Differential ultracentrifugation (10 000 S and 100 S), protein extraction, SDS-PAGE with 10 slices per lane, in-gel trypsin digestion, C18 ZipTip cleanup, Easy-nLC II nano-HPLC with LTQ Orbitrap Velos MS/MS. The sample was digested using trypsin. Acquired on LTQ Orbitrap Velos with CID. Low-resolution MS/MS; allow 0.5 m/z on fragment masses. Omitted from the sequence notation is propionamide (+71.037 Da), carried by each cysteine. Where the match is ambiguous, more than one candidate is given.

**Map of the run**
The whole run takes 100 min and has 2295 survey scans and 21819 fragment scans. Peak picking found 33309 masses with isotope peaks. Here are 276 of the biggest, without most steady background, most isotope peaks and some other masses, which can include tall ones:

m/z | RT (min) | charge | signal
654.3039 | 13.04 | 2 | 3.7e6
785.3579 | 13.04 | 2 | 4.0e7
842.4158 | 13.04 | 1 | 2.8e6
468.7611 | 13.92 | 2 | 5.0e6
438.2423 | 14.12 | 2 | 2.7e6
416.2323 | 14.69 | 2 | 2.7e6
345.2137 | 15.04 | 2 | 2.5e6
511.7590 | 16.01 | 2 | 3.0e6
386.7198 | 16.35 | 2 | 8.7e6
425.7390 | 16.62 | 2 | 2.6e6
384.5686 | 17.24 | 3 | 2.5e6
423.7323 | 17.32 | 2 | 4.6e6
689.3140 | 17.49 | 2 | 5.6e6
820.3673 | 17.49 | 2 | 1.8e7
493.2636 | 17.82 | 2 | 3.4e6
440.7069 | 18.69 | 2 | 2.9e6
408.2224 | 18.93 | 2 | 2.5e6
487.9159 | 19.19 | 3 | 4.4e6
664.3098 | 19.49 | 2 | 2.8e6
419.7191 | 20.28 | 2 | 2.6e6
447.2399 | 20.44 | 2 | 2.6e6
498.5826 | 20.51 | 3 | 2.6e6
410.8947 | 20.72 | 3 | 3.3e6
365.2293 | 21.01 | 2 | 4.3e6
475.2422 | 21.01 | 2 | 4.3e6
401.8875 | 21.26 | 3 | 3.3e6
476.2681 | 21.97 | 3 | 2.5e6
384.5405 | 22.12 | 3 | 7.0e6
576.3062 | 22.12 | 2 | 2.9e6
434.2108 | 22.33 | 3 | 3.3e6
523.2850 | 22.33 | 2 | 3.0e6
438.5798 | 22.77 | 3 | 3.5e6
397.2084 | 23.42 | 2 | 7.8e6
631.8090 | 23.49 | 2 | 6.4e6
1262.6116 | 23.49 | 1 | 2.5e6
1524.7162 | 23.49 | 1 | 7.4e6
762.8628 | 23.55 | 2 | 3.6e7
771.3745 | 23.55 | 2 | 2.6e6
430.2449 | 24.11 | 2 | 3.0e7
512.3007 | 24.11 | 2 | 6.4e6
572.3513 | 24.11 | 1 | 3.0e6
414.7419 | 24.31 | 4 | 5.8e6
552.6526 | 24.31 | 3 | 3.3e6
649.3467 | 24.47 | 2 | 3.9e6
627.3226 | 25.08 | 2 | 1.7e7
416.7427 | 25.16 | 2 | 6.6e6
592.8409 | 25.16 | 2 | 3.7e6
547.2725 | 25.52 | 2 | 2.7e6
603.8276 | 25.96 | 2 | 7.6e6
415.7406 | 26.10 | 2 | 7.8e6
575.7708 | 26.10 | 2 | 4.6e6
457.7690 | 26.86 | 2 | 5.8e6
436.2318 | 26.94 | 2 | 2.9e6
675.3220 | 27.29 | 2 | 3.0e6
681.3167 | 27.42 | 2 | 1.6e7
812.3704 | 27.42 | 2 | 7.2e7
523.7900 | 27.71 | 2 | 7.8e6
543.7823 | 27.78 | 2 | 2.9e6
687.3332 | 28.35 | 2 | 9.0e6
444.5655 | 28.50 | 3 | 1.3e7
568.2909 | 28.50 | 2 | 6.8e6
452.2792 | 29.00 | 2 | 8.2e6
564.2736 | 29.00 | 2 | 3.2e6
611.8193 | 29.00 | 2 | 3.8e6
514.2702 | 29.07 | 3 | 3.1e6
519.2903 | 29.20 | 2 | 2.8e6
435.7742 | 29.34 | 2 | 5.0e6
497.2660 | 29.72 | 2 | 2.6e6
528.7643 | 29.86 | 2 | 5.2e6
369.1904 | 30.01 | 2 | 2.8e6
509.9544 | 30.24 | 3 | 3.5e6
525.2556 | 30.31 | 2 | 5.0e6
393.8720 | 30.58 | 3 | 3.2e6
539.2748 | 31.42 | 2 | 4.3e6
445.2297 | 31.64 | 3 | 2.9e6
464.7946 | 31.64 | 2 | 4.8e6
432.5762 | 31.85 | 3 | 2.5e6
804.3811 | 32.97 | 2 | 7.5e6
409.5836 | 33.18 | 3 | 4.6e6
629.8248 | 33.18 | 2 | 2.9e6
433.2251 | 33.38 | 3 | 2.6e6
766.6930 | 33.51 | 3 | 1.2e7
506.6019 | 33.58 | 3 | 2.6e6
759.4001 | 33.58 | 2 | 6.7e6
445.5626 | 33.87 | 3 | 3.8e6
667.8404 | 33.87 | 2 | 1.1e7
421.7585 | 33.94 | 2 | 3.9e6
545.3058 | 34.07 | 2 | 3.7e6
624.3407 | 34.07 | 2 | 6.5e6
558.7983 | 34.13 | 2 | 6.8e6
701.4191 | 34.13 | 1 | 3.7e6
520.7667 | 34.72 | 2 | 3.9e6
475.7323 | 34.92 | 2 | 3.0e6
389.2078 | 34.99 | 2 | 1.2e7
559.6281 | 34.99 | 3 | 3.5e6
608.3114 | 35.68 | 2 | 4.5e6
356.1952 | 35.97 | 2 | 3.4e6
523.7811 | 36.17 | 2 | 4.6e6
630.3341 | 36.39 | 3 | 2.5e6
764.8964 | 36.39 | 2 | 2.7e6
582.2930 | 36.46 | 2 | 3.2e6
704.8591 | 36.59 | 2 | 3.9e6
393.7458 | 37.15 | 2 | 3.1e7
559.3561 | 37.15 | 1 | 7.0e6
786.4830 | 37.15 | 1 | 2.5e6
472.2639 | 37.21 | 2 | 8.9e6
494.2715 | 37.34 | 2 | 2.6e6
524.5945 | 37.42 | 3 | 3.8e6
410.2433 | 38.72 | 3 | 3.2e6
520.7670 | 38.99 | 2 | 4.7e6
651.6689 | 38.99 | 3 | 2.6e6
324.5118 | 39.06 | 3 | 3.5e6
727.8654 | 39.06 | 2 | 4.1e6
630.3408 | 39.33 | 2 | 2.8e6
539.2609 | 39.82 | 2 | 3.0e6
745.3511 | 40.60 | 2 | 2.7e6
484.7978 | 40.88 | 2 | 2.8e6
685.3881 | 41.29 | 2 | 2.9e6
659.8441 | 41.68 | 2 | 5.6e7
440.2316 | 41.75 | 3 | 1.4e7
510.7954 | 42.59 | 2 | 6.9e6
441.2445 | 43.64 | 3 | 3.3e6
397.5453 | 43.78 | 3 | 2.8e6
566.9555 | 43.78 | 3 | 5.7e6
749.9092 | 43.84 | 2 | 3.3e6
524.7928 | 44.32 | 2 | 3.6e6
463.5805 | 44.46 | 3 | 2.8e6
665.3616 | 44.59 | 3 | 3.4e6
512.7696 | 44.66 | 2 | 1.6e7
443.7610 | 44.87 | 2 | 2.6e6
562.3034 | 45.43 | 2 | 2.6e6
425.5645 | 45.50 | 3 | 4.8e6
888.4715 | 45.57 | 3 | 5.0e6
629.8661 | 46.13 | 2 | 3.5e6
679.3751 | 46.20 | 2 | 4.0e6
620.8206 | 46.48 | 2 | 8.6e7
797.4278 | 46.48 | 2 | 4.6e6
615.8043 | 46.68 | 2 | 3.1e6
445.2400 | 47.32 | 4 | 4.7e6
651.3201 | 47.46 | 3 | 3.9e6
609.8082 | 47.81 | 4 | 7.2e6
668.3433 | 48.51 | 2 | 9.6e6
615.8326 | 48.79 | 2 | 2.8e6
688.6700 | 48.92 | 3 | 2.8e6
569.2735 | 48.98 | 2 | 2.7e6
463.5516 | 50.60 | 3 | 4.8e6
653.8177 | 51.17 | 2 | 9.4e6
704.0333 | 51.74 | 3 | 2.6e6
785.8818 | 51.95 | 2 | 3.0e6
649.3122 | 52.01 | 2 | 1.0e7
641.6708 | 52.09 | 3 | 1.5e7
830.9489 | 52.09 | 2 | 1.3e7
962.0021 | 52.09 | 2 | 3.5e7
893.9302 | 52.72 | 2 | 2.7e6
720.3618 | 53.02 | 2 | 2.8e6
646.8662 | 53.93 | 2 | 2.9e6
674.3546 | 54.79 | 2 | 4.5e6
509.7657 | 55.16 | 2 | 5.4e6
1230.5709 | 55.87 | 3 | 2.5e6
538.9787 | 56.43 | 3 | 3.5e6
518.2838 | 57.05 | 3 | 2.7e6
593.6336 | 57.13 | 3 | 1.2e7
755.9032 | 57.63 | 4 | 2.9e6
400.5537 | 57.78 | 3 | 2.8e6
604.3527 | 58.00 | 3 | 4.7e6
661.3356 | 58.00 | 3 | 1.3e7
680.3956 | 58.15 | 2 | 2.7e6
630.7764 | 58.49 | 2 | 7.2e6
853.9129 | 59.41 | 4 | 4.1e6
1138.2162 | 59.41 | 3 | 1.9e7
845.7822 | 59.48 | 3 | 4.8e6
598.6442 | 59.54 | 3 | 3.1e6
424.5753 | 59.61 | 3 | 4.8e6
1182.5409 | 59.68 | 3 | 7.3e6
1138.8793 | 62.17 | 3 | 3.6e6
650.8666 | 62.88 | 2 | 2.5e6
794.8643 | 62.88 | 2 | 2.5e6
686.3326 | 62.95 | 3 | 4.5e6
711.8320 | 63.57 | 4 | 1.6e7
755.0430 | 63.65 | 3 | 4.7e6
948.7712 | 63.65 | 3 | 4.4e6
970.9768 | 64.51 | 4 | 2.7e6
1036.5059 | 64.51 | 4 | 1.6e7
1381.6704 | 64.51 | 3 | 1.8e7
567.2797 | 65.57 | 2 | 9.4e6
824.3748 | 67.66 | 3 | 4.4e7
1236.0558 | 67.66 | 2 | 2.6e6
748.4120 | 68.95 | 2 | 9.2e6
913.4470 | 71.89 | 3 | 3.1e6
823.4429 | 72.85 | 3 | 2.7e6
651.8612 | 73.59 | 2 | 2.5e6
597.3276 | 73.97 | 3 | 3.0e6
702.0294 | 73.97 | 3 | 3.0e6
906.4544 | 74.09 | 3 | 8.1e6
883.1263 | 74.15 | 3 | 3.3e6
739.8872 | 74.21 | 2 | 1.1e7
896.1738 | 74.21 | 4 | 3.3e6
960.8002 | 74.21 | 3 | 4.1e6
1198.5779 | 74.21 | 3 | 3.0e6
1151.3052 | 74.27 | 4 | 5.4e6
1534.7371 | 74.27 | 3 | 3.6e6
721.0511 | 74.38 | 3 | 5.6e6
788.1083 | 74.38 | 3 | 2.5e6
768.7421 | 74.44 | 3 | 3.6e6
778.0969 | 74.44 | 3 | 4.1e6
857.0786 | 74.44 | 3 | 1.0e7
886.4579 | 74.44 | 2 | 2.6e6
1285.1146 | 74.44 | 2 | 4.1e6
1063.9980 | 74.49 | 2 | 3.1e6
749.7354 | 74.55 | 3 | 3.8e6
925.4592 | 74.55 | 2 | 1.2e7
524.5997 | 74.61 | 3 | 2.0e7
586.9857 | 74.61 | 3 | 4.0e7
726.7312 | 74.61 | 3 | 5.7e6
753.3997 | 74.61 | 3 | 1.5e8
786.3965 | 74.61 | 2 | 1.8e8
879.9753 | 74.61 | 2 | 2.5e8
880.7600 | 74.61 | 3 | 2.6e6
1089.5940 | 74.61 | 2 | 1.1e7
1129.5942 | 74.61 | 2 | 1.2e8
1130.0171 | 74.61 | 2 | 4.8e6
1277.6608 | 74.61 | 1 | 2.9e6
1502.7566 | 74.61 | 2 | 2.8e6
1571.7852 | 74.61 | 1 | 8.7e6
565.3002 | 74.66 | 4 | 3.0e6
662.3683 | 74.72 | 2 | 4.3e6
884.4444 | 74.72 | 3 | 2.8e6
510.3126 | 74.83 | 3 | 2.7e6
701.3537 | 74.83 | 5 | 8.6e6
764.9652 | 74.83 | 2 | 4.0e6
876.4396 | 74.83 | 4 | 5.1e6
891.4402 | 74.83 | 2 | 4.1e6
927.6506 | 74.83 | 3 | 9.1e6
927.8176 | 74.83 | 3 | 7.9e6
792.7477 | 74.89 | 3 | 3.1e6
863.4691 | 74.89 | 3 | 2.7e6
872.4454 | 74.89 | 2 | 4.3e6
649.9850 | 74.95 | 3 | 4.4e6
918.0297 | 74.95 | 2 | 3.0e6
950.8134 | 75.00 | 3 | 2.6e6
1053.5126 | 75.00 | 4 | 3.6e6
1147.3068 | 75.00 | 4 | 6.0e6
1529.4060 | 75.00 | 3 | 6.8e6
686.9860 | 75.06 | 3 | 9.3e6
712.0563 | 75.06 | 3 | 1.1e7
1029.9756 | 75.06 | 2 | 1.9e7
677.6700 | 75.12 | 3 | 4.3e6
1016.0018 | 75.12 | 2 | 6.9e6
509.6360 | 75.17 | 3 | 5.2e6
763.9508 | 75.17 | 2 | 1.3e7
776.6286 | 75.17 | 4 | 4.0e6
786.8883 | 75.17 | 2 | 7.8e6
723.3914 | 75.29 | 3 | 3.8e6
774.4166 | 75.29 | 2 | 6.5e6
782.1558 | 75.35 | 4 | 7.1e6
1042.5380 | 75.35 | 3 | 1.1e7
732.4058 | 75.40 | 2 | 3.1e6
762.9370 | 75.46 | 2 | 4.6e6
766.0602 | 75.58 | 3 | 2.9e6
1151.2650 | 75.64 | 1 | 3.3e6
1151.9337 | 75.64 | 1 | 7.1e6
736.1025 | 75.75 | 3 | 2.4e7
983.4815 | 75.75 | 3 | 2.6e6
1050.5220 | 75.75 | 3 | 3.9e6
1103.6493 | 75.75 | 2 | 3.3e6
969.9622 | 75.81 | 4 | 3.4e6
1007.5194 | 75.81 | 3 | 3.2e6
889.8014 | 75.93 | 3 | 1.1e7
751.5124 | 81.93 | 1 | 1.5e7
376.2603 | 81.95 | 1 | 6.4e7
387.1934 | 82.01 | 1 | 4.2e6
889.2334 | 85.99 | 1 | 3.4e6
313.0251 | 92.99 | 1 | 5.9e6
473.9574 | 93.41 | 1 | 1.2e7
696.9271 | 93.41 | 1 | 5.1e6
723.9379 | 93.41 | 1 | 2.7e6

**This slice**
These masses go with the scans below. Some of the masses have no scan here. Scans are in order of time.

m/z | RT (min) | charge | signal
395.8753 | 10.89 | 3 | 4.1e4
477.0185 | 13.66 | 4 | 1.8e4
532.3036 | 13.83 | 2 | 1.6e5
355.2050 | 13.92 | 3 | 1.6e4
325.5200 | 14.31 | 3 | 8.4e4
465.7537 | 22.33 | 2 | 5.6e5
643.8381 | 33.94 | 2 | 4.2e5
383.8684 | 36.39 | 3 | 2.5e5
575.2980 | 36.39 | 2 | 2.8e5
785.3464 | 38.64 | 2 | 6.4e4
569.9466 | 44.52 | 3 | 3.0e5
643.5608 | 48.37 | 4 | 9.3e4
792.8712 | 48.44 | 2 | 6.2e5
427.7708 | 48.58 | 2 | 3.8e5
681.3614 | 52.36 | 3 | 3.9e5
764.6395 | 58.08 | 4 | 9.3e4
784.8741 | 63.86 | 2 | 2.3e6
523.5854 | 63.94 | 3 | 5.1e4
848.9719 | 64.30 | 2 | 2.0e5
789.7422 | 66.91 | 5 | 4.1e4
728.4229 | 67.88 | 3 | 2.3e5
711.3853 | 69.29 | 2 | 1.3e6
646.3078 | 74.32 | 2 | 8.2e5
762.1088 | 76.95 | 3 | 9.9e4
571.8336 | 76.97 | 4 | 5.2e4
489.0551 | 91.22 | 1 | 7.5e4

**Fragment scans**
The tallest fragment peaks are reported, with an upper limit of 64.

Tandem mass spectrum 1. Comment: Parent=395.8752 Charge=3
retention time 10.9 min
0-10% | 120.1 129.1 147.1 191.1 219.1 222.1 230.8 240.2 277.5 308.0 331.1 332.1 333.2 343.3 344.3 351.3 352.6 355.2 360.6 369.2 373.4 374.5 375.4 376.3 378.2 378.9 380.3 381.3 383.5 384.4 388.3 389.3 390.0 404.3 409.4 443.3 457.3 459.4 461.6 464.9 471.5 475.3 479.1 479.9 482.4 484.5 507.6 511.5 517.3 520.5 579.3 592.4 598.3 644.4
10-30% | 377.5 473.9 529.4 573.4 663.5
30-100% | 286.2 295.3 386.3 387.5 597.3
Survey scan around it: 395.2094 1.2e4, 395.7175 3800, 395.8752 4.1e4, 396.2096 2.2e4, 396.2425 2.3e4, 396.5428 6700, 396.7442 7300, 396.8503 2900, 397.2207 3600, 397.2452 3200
Call: (-17.03)-QKELDEKNAK - 0.95
Peak identities: 147.1 is y1; 240.2 is b2; 295.3 is y5^2; 369.2 is b3; 464.9 is y8-18^2; 473.9 is y8^2; 482.4 is b4; 597.3 is b5; 598.3 is b5 isotope

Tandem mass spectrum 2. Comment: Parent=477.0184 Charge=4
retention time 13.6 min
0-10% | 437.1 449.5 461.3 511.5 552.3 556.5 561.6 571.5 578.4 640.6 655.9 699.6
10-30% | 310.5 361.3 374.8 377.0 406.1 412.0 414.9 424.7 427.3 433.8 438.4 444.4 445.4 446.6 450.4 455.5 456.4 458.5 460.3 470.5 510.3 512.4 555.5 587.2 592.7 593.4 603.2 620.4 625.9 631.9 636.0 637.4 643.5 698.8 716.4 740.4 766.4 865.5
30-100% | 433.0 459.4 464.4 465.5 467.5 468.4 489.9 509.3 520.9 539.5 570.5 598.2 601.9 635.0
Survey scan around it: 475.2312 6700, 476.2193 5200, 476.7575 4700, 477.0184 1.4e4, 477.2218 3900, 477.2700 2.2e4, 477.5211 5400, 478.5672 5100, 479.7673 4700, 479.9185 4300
Call: LKKGSEGQVIVEQPQHK - 0.99
Peak identities: 414.9 is b8^2; 427.3 is b4; 464.4 is b9^2; 489.9 is y8^2; 509.3 is y4; 510.3 is y4 isotope; 520.9 is b10^2; 539.5 is y9^2; 570.5 is b11^2; 598.2 is y16^3; 631.9 is y11^2; 635.0 is b12^2; 637.4 is y5; 643.5 is b6; 698.8 is b13^2; 766.4 is y6; 865.5 is y7

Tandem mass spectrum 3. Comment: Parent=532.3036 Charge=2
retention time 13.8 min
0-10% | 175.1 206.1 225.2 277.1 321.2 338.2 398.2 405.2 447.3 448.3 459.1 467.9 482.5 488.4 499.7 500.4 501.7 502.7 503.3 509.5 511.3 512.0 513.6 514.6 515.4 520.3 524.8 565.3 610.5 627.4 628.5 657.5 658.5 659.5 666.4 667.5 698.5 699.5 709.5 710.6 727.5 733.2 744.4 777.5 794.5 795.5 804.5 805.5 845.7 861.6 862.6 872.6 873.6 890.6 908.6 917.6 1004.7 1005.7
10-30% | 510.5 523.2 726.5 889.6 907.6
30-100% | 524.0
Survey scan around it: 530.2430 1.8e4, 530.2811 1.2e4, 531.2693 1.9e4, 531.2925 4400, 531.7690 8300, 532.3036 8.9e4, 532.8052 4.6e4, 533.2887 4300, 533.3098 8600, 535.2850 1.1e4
Call: RLQTQVYR - 0.99
Peak identities: 175.1 is y1; 321.2 is y2-17; 398.2 is b3; 523.2 is prec-18^2; 627.4 is b5; 628.5 is b5 isotope; 666.4 is y5; 667.5 is y5 isotope; 698.5 is a6; 709.5 is b6-17; 710.6 is b6-17 isotope; 726.5 is b6; 727.5 is b6 isotope; 794.5 is y6; 795.5 is y6 isotope; 861.6 is a7; 872.6 is b7-17; 873.6 is b7-17 isotope; 889.6 is b7; 907.6 is y7; 908.6 is y7 isotope

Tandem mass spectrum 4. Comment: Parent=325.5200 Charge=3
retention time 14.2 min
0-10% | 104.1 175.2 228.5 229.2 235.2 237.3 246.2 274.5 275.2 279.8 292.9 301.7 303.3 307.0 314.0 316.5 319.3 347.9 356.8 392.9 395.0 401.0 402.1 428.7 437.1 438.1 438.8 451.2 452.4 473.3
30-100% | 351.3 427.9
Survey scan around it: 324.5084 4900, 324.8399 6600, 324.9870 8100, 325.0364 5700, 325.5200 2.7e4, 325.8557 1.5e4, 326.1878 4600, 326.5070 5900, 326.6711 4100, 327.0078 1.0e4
Call: CVVEAVKR - 0.99
Peak identities: 237.3 is y4^2; 246.2 is a2; 301.7 is y5^2; 351.3 is y6^2

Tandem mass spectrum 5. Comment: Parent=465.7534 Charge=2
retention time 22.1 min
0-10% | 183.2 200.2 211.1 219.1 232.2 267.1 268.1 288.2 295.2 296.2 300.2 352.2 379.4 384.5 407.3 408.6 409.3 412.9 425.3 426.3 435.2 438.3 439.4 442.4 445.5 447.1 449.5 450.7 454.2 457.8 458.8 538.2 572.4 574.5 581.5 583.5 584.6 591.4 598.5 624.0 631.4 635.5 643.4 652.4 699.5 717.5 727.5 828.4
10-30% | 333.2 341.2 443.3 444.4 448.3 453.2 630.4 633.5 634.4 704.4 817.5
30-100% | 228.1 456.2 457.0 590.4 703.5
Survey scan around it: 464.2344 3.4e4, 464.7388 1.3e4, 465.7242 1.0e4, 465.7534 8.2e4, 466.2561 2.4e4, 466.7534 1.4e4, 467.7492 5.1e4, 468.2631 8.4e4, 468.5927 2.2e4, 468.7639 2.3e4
Call: LNLEQTGR - 0.75
Peak identities: 200.2 is a2; 211.1 is b2-17; 228.1 is b2; 232.2 is y2; 333.2 is y3; 341.2 is b3; 409.3 is y7^2; 443.3 is y4-18; 453.2 is b4-17; 454.2 is b4-17 isotope; 457.0 is prec-18^2; 572.4 is y5-18; 590.4 is y5; 591.4 is y5 isotope; 598.5 is b5; 699.5 is b6; 703.5 is y6; 704.4 is y6 isotope; 817.5 is y7

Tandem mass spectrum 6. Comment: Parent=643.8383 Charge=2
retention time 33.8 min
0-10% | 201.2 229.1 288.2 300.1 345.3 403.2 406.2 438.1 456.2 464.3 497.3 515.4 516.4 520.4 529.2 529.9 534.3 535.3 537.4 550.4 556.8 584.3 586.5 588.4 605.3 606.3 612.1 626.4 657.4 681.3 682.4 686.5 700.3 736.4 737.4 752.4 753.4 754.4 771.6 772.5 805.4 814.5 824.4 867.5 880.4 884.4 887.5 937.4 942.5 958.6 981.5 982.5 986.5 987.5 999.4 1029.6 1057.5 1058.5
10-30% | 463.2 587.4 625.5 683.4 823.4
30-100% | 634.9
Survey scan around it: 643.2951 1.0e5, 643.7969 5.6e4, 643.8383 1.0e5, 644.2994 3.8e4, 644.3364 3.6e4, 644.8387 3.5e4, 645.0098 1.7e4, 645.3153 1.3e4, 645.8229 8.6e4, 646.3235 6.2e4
Call: QESQQVALDLR - 0.99
Peak identities: 288.2 is y2; 403.2 is y3; 463.2 is y8-18^2 or y8-17^2; 515.4 is y9^2; 516.4 is y4; 584.3 is b5-17; 587.4 is y5; 588.4 is y5 isotope; 634.9 is prec-18^2; 683.4 is b6-17; 686.5 is y6; 754.4 is b7-17; 814.5 is y7; 867.5 is b8-17; 884.4 is b8; 981.5 is b9-18; 999.4 is b9; 1029.6 is y9

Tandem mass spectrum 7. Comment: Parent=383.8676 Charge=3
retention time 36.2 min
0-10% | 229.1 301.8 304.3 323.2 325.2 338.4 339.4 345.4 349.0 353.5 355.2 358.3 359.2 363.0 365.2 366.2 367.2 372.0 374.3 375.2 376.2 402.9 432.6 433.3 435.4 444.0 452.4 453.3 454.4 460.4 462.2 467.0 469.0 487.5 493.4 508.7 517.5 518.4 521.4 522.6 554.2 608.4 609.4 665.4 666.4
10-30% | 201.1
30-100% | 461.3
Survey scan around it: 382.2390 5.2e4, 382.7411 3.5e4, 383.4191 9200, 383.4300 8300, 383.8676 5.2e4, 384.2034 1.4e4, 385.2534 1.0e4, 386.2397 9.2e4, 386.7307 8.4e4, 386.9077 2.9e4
Call: DLGFDKVAER - 0.99
Peak identities: 201.1 is a2; 229.1 is b2; 359.2 is y6^2; 432.6 is y7^2; 452.4 is y8-18^2; 461.3 is y8^2

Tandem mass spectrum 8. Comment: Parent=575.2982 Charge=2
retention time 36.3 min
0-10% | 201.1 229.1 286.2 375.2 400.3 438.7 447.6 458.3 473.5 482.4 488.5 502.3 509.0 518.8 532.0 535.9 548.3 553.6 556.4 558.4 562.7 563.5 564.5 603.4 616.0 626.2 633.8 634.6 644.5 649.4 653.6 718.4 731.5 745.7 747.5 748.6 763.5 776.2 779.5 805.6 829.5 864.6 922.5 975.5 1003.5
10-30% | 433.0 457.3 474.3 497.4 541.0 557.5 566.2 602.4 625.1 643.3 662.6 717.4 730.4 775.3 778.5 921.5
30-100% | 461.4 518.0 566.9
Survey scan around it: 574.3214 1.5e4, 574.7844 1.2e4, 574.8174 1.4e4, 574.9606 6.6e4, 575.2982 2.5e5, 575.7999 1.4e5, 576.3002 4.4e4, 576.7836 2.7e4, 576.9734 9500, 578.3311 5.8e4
Same neutral mass as scan 7, in a different charge state and at about the same time. Recurring here: that scan's b2, y7^2 and y8^2.
Call: DLGFDKVAER - 0.99
Peak identities: 201.1 is a2; 229.1 is b2; 375.2 is y3; 433.0 is y7^2; 457.3 is y4-17; 458.3 is y4-17 isotope; 461.4 is y8^2; 474.3 is y4; 518.0 is y9^2; 548.3 is b5; 566.2 is prec-18^2; 602.4 is y5; 603.4 is y5 isotope; 717.4 is y6; 718.4 is y6 isotope; 747.5 is a7; 829.5 is b8-17; 864.6 is y7; 921.5 is y8; 922.5 is y8 isotope; 975.5 is b9

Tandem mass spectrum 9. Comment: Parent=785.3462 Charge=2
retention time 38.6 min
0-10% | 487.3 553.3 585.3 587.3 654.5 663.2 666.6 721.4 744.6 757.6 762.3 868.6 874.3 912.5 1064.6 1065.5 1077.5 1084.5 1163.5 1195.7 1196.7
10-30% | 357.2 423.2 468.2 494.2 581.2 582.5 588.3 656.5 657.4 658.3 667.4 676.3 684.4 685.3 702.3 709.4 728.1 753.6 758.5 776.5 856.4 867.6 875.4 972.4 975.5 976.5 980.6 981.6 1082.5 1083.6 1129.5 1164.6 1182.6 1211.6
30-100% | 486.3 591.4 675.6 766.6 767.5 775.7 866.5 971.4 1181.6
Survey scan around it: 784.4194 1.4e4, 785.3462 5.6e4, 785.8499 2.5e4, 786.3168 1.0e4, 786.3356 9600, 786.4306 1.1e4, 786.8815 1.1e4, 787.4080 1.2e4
Call: EDGSPIDM(+15.99)SQAFTR - 0.99
Peak identities: 423.2 is y3; 468.2 is b5-18; 486.3 is y8^2 or b5; 494.2 is y4; 581.2 is b6-18; 591.4 is y10^2; 663.2 is y12^2; 709.4 is y6; 856.4 is y7; 971.4 is y8; 972.4 is y8 isotope; 1084.5 is y9; 1129.5 is b11-18; 1181.6 is y10; 1182.6 is y10 isotope

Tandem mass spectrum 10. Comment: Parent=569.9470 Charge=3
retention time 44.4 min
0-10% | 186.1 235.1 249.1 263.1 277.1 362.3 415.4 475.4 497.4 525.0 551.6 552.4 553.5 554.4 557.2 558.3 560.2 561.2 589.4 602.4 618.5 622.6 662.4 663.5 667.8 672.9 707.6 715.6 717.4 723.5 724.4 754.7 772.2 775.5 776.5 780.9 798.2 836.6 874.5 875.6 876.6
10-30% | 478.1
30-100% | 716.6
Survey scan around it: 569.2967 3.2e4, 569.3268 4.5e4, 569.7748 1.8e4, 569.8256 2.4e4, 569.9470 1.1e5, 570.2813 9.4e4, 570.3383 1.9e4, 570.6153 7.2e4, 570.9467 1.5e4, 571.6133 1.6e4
Call: FEPVEDKGSVFYYK - 0.85
Peak identities: 249.1 is a2; 277.1 is b2; 478.1 is y12^3; 716.6 is y12^2; 717.4 is b6

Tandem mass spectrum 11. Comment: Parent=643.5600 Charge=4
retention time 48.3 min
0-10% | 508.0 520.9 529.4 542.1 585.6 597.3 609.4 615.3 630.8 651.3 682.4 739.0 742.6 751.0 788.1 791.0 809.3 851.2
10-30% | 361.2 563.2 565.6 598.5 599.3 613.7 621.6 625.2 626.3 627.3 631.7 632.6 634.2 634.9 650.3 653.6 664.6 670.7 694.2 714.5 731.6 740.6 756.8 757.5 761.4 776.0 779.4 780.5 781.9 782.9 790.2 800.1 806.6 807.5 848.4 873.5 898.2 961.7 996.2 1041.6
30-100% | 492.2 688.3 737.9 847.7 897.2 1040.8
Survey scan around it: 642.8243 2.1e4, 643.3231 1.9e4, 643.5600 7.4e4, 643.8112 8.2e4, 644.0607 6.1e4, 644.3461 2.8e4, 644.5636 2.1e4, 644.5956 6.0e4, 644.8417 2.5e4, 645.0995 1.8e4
Call: unidentified

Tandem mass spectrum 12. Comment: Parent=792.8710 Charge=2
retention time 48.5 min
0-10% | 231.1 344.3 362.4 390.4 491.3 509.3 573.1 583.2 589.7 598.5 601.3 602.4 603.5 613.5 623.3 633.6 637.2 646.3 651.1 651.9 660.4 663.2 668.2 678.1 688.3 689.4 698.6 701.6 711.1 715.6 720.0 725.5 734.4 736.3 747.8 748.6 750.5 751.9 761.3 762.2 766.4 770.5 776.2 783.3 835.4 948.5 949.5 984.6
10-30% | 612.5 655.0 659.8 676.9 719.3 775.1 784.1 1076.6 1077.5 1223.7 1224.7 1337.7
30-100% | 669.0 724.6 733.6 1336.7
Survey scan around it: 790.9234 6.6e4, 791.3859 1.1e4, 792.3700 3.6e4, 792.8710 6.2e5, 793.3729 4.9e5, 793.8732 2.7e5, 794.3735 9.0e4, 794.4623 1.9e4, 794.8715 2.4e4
Call: AHTAGYSM(+15.99)LQFIET - 0.99
Peak identities: 231.1 is y2-18; 362.4 is y3; 491.3 is y4-18; 509.3 is y4; 583.2 is b6-18; 601.3 is b6; 602.4 is b6 isotope; 612.5 is b11^2; 637.2 is y5; 669.0 is b12^2; 688.3 is b7; 733.6 is b13^2; 750.5 is y6; 784.1 is prec-18^2; 835.4 is b8; 948.5 is b9; 949.5 is b9 isotope; 984.6 is y8; 1076.6 is b10; 1077.5 is b10 isotope; 1223.7 is b11; 1224.7 is b11 isotope; 1336.7 is b12; 1337.7 is b12 isotope

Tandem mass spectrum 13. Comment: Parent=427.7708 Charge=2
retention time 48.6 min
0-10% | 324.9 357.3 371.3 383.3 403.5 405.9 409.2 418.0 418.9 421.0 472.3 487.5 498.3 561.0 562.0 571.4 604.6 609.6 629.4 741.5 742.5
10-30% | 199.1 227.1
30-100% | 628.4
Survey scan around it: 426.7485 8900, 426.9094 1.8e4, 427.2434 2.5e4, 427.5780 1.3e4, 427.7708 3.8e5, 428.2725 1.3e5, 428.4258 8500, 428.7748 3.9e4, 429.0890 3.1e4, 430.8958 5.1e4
Call: ILGVDLPK - 0.99
Peak identities: 199.1 is a2; 227.1 is b2 or y2-17; 357.3 is y3; 383.3 is b4; 472.3 is y4; 498.3 is b5; 628.4 is y6; 629.4 is y6 isotope; 741.5 is y7; 742.5 is y7 isotope

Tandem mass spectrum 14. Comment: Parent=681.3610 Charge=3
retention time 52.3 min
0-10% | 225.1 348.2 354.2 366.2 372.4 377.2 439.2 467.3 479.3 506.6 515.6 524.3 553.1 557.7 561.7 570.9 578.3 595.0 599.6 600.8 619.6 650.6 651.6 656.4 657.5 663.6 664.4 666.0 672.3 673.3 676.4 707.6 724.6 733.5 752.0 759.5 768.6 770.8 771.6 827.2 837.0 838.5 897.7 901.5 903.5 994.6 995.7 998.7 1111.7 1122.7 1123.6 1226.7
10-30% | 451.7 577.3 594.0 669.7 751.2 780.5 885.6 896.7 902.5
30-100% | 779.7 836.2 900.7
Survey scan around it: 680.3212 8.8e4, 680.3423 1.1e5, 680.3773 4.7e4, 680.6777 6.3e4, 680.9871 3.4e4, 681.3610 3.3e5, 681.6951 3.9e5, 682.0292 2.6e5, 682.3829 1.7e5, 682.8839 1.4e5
Call: EIEIGSNLRQPEVSIAMR - 0.99
Peak identities: 225.1 is b2-18; 354.2 is b3-18; 377.2 is y3; 451.7 is y8^2; 467.3 is b4-18; 524.3 is b5-18; 557.7 is y15^3; 570.9 is b10^2; 577.3 is y5; 578.3 is y5 isotope; 594.0 is y10^2; 619.6 is b11^2; 650.6 is y11^2; 676.4 is y6; 707.6 is y12^2; 733.5 is b13^2; 751.2 is y13^2; 770.8 is y14-18^2 or y14-17^2; 779.7 is y14^2; 836.2 is y15^2; 838.5 is b8-18; 885.6 is y8-17; 900.7 is y16^2; 902.5 is y8; 903.5 is y8 isotope

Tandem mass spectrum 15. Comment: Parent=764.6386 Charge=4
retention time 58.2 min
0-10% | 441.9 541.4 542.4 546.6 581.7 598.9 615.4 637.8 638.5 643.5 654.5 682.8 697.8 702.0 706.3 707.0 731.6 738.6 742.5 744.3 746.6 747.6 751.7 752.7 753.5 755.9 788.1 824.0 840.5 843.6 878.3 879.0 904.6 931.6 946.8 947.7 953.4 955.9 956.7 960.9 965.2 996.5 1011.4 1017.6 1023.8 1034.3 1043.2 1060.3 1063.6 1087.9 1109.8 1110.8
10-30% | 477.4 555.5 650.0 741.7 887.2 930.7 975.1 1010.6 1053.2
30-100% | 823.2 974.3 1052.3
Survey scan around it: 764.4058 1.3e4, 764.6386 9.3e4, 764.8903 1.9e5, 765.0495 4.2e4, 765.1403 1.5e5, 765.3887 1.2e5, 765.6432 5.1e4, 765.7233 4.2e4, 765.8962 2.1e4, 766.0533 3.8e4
Call: KIDALINNAGVSSQYPFHEQPLEDIEK - 0.99
Peak identities: 477.4 is b9^2; 541.4 is b5; 542.4 is b5 isotope; 555.5 is b11^2; 650.0 is y16^3; 654.5 is b6; 702.0 is y18^3; 741.7 is y12^2; 746.6 is y6; 751.7 is b7-17; 823.2 is y13^2; 843.6 is y7; 887.2 is y14^2; 930.7 is y15^2; 974.3 is y16^2; 1010.6 is b10; 1011.4 is b10 isotope; 1023.8 is y17^2; 1052.3 is y18^2; 1109.8 is b11; 1110.8 is b11 isotope

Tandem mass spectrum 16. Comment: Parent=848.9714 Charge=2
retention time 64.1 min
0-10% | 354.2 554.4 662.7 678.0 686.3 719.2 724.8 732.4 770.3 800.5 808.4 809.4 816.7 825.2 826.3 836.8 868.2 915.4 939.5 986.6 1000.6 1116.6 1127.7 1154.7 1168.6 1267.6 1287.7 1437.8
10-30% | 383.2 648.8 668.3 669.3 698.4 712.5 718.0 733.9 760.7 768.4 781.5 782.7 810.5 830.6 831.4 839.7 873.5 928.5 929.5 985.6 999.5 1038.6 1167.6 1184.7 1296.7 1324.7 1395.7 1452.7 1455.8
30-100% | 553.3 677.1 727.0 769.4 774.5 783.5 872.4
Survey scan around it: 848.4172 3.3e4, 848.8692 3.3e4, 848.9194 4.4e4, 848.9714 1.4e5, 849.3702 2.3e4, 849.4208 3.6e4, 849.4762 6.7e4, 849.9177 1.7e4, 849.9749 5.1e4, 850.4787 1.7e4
Call: KLPGVESVEVEEVGLI - 0.99
Peak identities: 383.2 is y4-18; 727.0 is b14^2; 783.5 is b15^2; 810.5 is b8; 939.5 is b9; 1038.6 is b10; 1167.6 is b11; 1168.6 is b11 isotope; 1184.7 is y11-18; 1296.7 is b12; 1395.7 is b13; 1437.8 is y14-18; 1452.7 is b14; 1455.8 is y14

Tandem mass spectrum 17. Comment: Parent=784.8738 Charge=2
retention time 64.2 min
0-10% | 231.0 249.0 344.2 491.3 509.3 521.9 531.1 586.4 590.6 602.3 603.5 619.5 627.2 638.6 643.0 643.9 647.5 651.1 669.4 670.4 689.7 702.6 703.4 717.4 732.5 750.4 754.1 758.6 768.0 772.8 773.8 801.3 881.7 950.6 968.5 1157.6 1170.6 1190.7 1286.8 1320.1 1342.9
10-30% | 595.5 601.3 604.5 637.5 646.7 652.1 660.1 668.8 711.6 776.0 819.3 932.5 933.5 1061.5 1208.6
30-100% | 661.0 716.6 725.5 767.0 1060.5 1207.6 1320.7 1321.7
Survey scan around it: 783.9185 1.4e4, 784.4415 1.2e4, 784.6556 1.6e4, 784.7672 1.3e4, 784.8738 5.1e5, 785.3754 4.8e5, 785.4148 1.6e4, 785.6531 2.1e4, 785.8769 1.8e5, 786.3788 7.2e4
Against scan 12, this peptide measures about 15.99 Da lighter. The peaks in common include that scan's b6, y4, y5 and y6. Moved by the same mass, divided by the ion's charge: that scan's b8 to 819.3, b9 to 932.5, b10 to 1060.5, b11 to 1207.6, b11^2 to 604.5.
Call: AHTAGYSMLQFIET - 0.99
Peak identities: 231.0 is y2-18; 249.0 is y2; 344.2 is y3-18; 491.3 is y4-18; 509.3 is y4; 601.3 is b6; 602.3 is b6 isotope; 604.5 is b11^2; 637.5 is y5; 638.6 is y5 isotope; 661.0 is b12^2; 716.6 is b13-18^2; 725.5 is b13^2; 732.5 is y6-18; 750.4 is y6; 776.0 is prec-18^2; 801.3 is b8-18; 819.3 is b8; 932.5 is b9; 933.5 is b9 isotope; 950.6 is y8-18; 968.5 is y8; 1060.5 is b10; 1061.5 is b10 isotope; 1170.6 is y10-18; 1190.7 is b11-17; 1207.6 is b11; 1208.6 is b11 isotope; 1320.7 is b12; 1321.7 is b12 isotope

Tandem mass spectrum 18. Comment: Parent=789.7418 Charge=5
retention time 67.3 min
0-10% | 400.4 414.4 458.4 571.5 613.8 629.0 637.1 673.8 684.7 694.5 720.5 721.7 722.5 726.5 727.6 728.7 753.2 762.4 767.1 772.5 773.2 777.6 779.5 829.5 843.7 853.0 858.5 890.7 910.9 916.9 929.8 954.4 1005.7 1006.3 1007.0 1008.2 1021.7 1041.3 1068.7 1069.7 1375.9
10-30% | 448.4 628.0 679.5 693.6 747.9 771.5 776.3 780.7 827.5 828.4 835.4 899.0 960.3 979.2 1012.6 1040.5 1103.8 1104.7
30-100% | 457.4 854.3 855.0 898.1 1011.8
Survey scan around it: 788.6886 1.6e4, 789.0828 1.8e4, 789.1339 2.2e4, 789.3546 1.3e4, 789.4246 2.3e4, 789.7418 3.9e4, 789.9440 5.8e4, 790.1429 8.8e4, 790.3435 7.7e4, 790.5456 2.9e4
Call: SPDNHYIPSGWMGDFGDLSMDDKYMGDPHSGSTSIK - 0.90
Peak identities: 448.4 is y4; 457.4 is y9^2; 628.0 is b11^2; 679.5 is y7; 693.6 is b12^2; 747.9 is y21^3; 779.5 is b14^2; 827.5 is b7; 828.4 is b7 isotope; 835.4 is y23^3; 853.0 is b15^2; 854.3 is y24^3; 898.1 is y25^3; 1011.8 is b27^3 or b9; 1040.5 is y29^3 or a10

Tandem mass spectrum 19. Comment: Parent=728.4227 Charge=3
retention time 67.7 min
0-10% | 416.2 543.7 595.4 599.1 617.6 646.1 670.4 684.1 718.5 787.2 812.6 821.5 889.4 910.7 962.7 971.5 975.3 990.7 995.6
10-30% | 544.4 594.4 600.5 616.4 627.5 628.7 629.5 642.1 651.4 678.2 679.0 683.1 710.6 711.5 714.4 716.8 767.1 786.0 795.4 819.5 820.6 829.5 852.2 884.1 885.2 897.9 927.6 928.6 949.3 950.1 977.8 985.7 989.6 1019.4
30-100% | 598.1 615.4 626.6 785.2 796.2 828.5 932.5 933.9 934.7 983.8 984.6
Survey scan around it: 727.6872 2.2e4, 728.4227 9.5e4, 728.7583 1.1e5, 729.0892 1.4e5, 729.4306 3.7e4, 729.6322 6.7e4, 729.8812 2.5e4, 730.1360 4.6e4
Call: ASAGPPLGPALGPLGVNVAQVVAK - 0.99
Peak identities: 416.2 is y4; 543.7 is b13^2; 544.4 is y5; 594.4 is b7; 595.4 is b7 isotope; 598.1 is y12^2; 600.5 is b14^2; 615.4 is y6; 616.4 is y6 isotope; 626.6 is y13^2; 651.4 is b8; 683.1 is y14^2; 714.4 is y7; 718.5 is y15^2; 767.1 is y16^2; 785.2 is b18^2; 795.4 is y17^2; 819.5 is b10; 820.6 is b19^2; 828.5 is y8; 829.5 is y8 isotope; 852.2 is y18^2; 927.6 is y9; 928.6 is y9 isotope; 932.5 is b11; 933.9 is b21^2; 949.3 is y20^2; 971.5 is b12-18; 977.8 is y21^2; 983.8 is b22^2; 984.6 is y10; 985.7 is y10 isotope; 989.6 is b12; 990.7 is b12 isotope; 1019.4 is b23^2

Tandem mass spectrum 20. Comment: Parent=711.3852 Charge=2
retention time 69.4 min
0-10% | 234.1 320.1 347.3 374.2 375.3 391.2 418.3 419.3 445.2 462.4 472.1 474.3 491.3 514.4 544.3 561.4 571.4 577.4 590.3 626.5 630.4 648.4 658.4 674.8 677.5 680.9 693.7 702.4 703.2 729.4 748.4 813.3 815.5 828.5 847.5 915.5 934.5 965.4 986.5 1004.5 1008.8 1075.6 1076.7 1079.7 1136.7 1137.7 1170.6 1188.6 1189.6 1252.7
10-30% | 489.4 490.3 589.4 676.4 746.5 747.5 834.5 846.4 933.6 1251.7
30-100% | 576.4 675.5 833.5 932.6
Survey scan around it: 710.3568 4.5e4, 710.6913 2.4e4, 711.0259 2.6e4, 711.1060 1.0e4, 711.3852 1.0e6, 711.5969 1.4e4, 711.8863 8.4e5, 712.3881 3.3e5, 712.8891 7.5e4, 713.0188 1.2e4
Call: no peptide assigned

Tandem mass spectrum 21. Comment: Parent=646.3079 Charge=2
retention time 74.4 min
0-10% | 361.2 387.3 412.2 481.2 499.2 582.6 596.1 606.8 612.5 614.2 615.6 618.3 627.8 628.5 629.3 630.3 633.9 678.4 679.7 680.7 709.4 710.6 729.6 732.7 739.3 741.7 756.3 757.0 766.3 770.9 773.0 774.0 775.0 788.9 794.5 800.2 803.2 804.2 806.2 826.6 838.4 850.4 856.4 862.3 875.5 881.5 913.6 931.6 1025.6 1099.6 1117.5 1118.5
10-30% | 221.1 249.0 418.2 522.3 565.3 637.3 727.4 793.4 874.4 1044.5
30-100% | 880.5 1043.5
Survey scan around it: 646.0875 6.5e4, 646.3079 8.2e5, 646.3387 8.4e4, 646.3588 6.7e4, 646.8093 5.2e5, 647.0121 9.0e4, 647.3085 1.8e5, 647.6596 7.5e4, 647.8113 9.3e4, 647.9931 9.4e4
Call: TFYSDLFGWR - 0.99
Peak identities: 221.1 is a2; 249.0 is b2; 361.2 is y2; 412.2 is b3; 418.2 is y3; 481.2 is b4-18; 499.2 is b4; 522.3 is y8^2; 565.3 is y4; 614.2 is b5; 637.3 is prec-18^2; 678.4 is y5; 709.4 is b6-18; 727.4 is b6; 793.4 is y6; 794.5 is y6 isotope; 856.4 is b7-18; 874.4 is b7; 875.5 is b7 isotope; 880.5 is y7; 881.5 is y7 isotope; 1025.6 is y8-18; 1043.5 is y8; 1044.5 is y8 isotope; 1117.5 is b9; 1118.5 is b9 isotope

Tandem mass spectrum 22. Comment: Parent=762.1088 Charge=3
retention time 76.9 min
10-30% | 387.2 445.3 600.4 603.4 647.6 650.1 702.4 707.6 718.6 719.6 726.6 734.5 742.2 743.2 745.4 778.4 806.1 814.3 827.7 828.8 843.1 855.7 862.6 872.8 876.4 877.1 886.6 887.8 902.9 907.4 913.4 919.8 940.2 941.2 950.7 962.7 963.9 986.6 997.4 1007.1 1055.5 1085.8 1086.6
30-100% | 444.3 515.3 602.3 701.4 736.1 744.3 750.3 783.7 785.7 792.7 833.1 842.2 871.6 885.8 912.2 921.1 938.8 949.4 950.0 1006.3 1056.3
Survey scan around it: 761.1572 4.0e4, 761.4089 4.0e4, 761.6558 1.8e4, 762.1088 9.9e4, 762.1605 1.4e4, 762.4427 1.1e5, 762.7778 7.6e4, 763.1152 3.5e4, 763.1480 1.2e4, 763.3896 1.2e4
Call: ITSDKTVIDLIVDGLVSAGIVR - 0.99
Peak identities: 387.2 is y3; 444.3 is y4; 445.3 is y4 isotope; 515.3 is y5; 602.3 is y6; 603.4 is y6 isotope; 650.1 is b12^2; 701.4 is y7; 702.4 is y7 isotope; 707.6 is b13^2; 736.1 is b14^2; 792.7 is b15^2; 842.2 is b16^2; 871.6 is y9; 872.8 is y9 isotope; 885.8 is b17^2; 921.1 is b18^2; 949.4 is b19^2; 986.6 is y10; 1006.3 is b20^2; 1055.5 is b21^2

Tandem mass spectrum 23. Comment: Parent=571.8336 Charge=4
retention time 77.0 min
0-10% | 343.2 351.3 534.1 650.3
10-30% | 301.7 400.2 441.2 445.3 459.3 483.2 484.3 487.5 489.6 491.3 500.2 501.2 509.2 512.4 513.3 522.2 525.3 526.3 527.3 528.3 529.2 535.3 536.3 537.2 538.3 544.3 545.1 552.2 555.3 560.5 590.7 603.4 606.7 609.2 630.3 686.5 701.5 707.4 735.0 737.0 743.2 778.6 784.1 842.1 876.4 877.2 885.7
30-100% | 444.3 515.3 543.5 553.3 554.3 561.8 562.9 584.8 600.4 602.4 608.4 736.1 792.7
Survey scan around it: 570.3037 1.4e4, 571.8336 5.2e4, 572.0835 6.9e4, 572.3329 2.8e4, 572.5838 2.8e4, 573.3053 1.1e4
The same neutral mass as scan 22, in a different charge state and at about the same time. The peaks in common include that scan's b14^2, b15^2, b16^2, b17^2, y4, y5, y6 and y7.
Call: ITSDKTVIDLIVDGLVSAGIVR - 0.99
Peak identities: 444.3 is y4; 445.3 is y4 isotope; 487.5 is b9^2; 515.3 is y5; 543.5 is y11^2; 602.4 is y6; 603.4 is y6 isotope; 701.5 is y7; 707.4 is b13^2; 736.1 is b14^2; 792.7 is b15^2; 842.1 is b16^2; 885.7 is b17^2

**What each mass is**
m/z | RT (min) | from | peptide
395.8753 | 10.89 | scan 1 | (-17.03)-QKELDEKNAK
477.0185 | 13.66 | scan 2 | LKKGSEGQVIVEQPQHK
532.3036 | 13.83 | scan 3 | RLQTQVYR
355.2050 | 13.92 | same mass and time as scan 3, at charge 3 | RLQTQVYR
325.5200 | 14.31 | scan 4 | CVVEAVKR
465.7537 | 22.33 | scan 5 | LNLEQTGR (uncertain)
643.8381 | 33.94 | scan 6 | QESQQVALDLR
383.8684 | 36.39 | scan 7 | DLGFDKVAER
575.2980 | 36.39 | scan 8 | DLGFDKVAER
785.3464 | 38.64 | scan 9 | EDGSPIDM(+15.99)SQAFTR
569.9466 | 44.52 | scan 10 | FEPVEDKGSVFYYK
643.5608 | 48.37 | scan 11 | unknown
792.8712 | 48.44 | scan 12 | AHTAGYSM(+15.99)LQFIET
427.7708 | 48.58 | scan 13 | ILGVDLPK
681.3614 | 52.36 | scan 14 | EIEIGSNLRQPEVSIAMR
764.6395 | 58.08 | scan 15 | KIDALINNAGVSSQYPFHEQPLEDIEK
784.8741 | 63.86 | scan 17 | AHTAGYSMLQFIET
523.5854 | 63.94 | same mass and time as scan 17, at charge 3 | AHTAGYSMLQFIET
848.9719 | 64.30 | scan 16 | KLPGVESVEVEEVGLI
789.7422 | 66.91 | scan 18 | SPDNHYIPSGWMGDFGDLSMDDKYMGDPHSGSTSIK
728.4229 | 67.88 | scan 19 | ASAGPPLGPALGPLGVNVAQVVAK
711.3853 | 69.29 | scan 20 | unknown
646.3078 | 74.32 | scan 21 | TFYSDLFGWR
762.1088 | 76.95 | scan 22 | ITSDKTVIDLIVDGLVSAGIVR
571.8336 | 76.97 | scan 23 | ITSDKTVIDLIVDGLVSAGIVR
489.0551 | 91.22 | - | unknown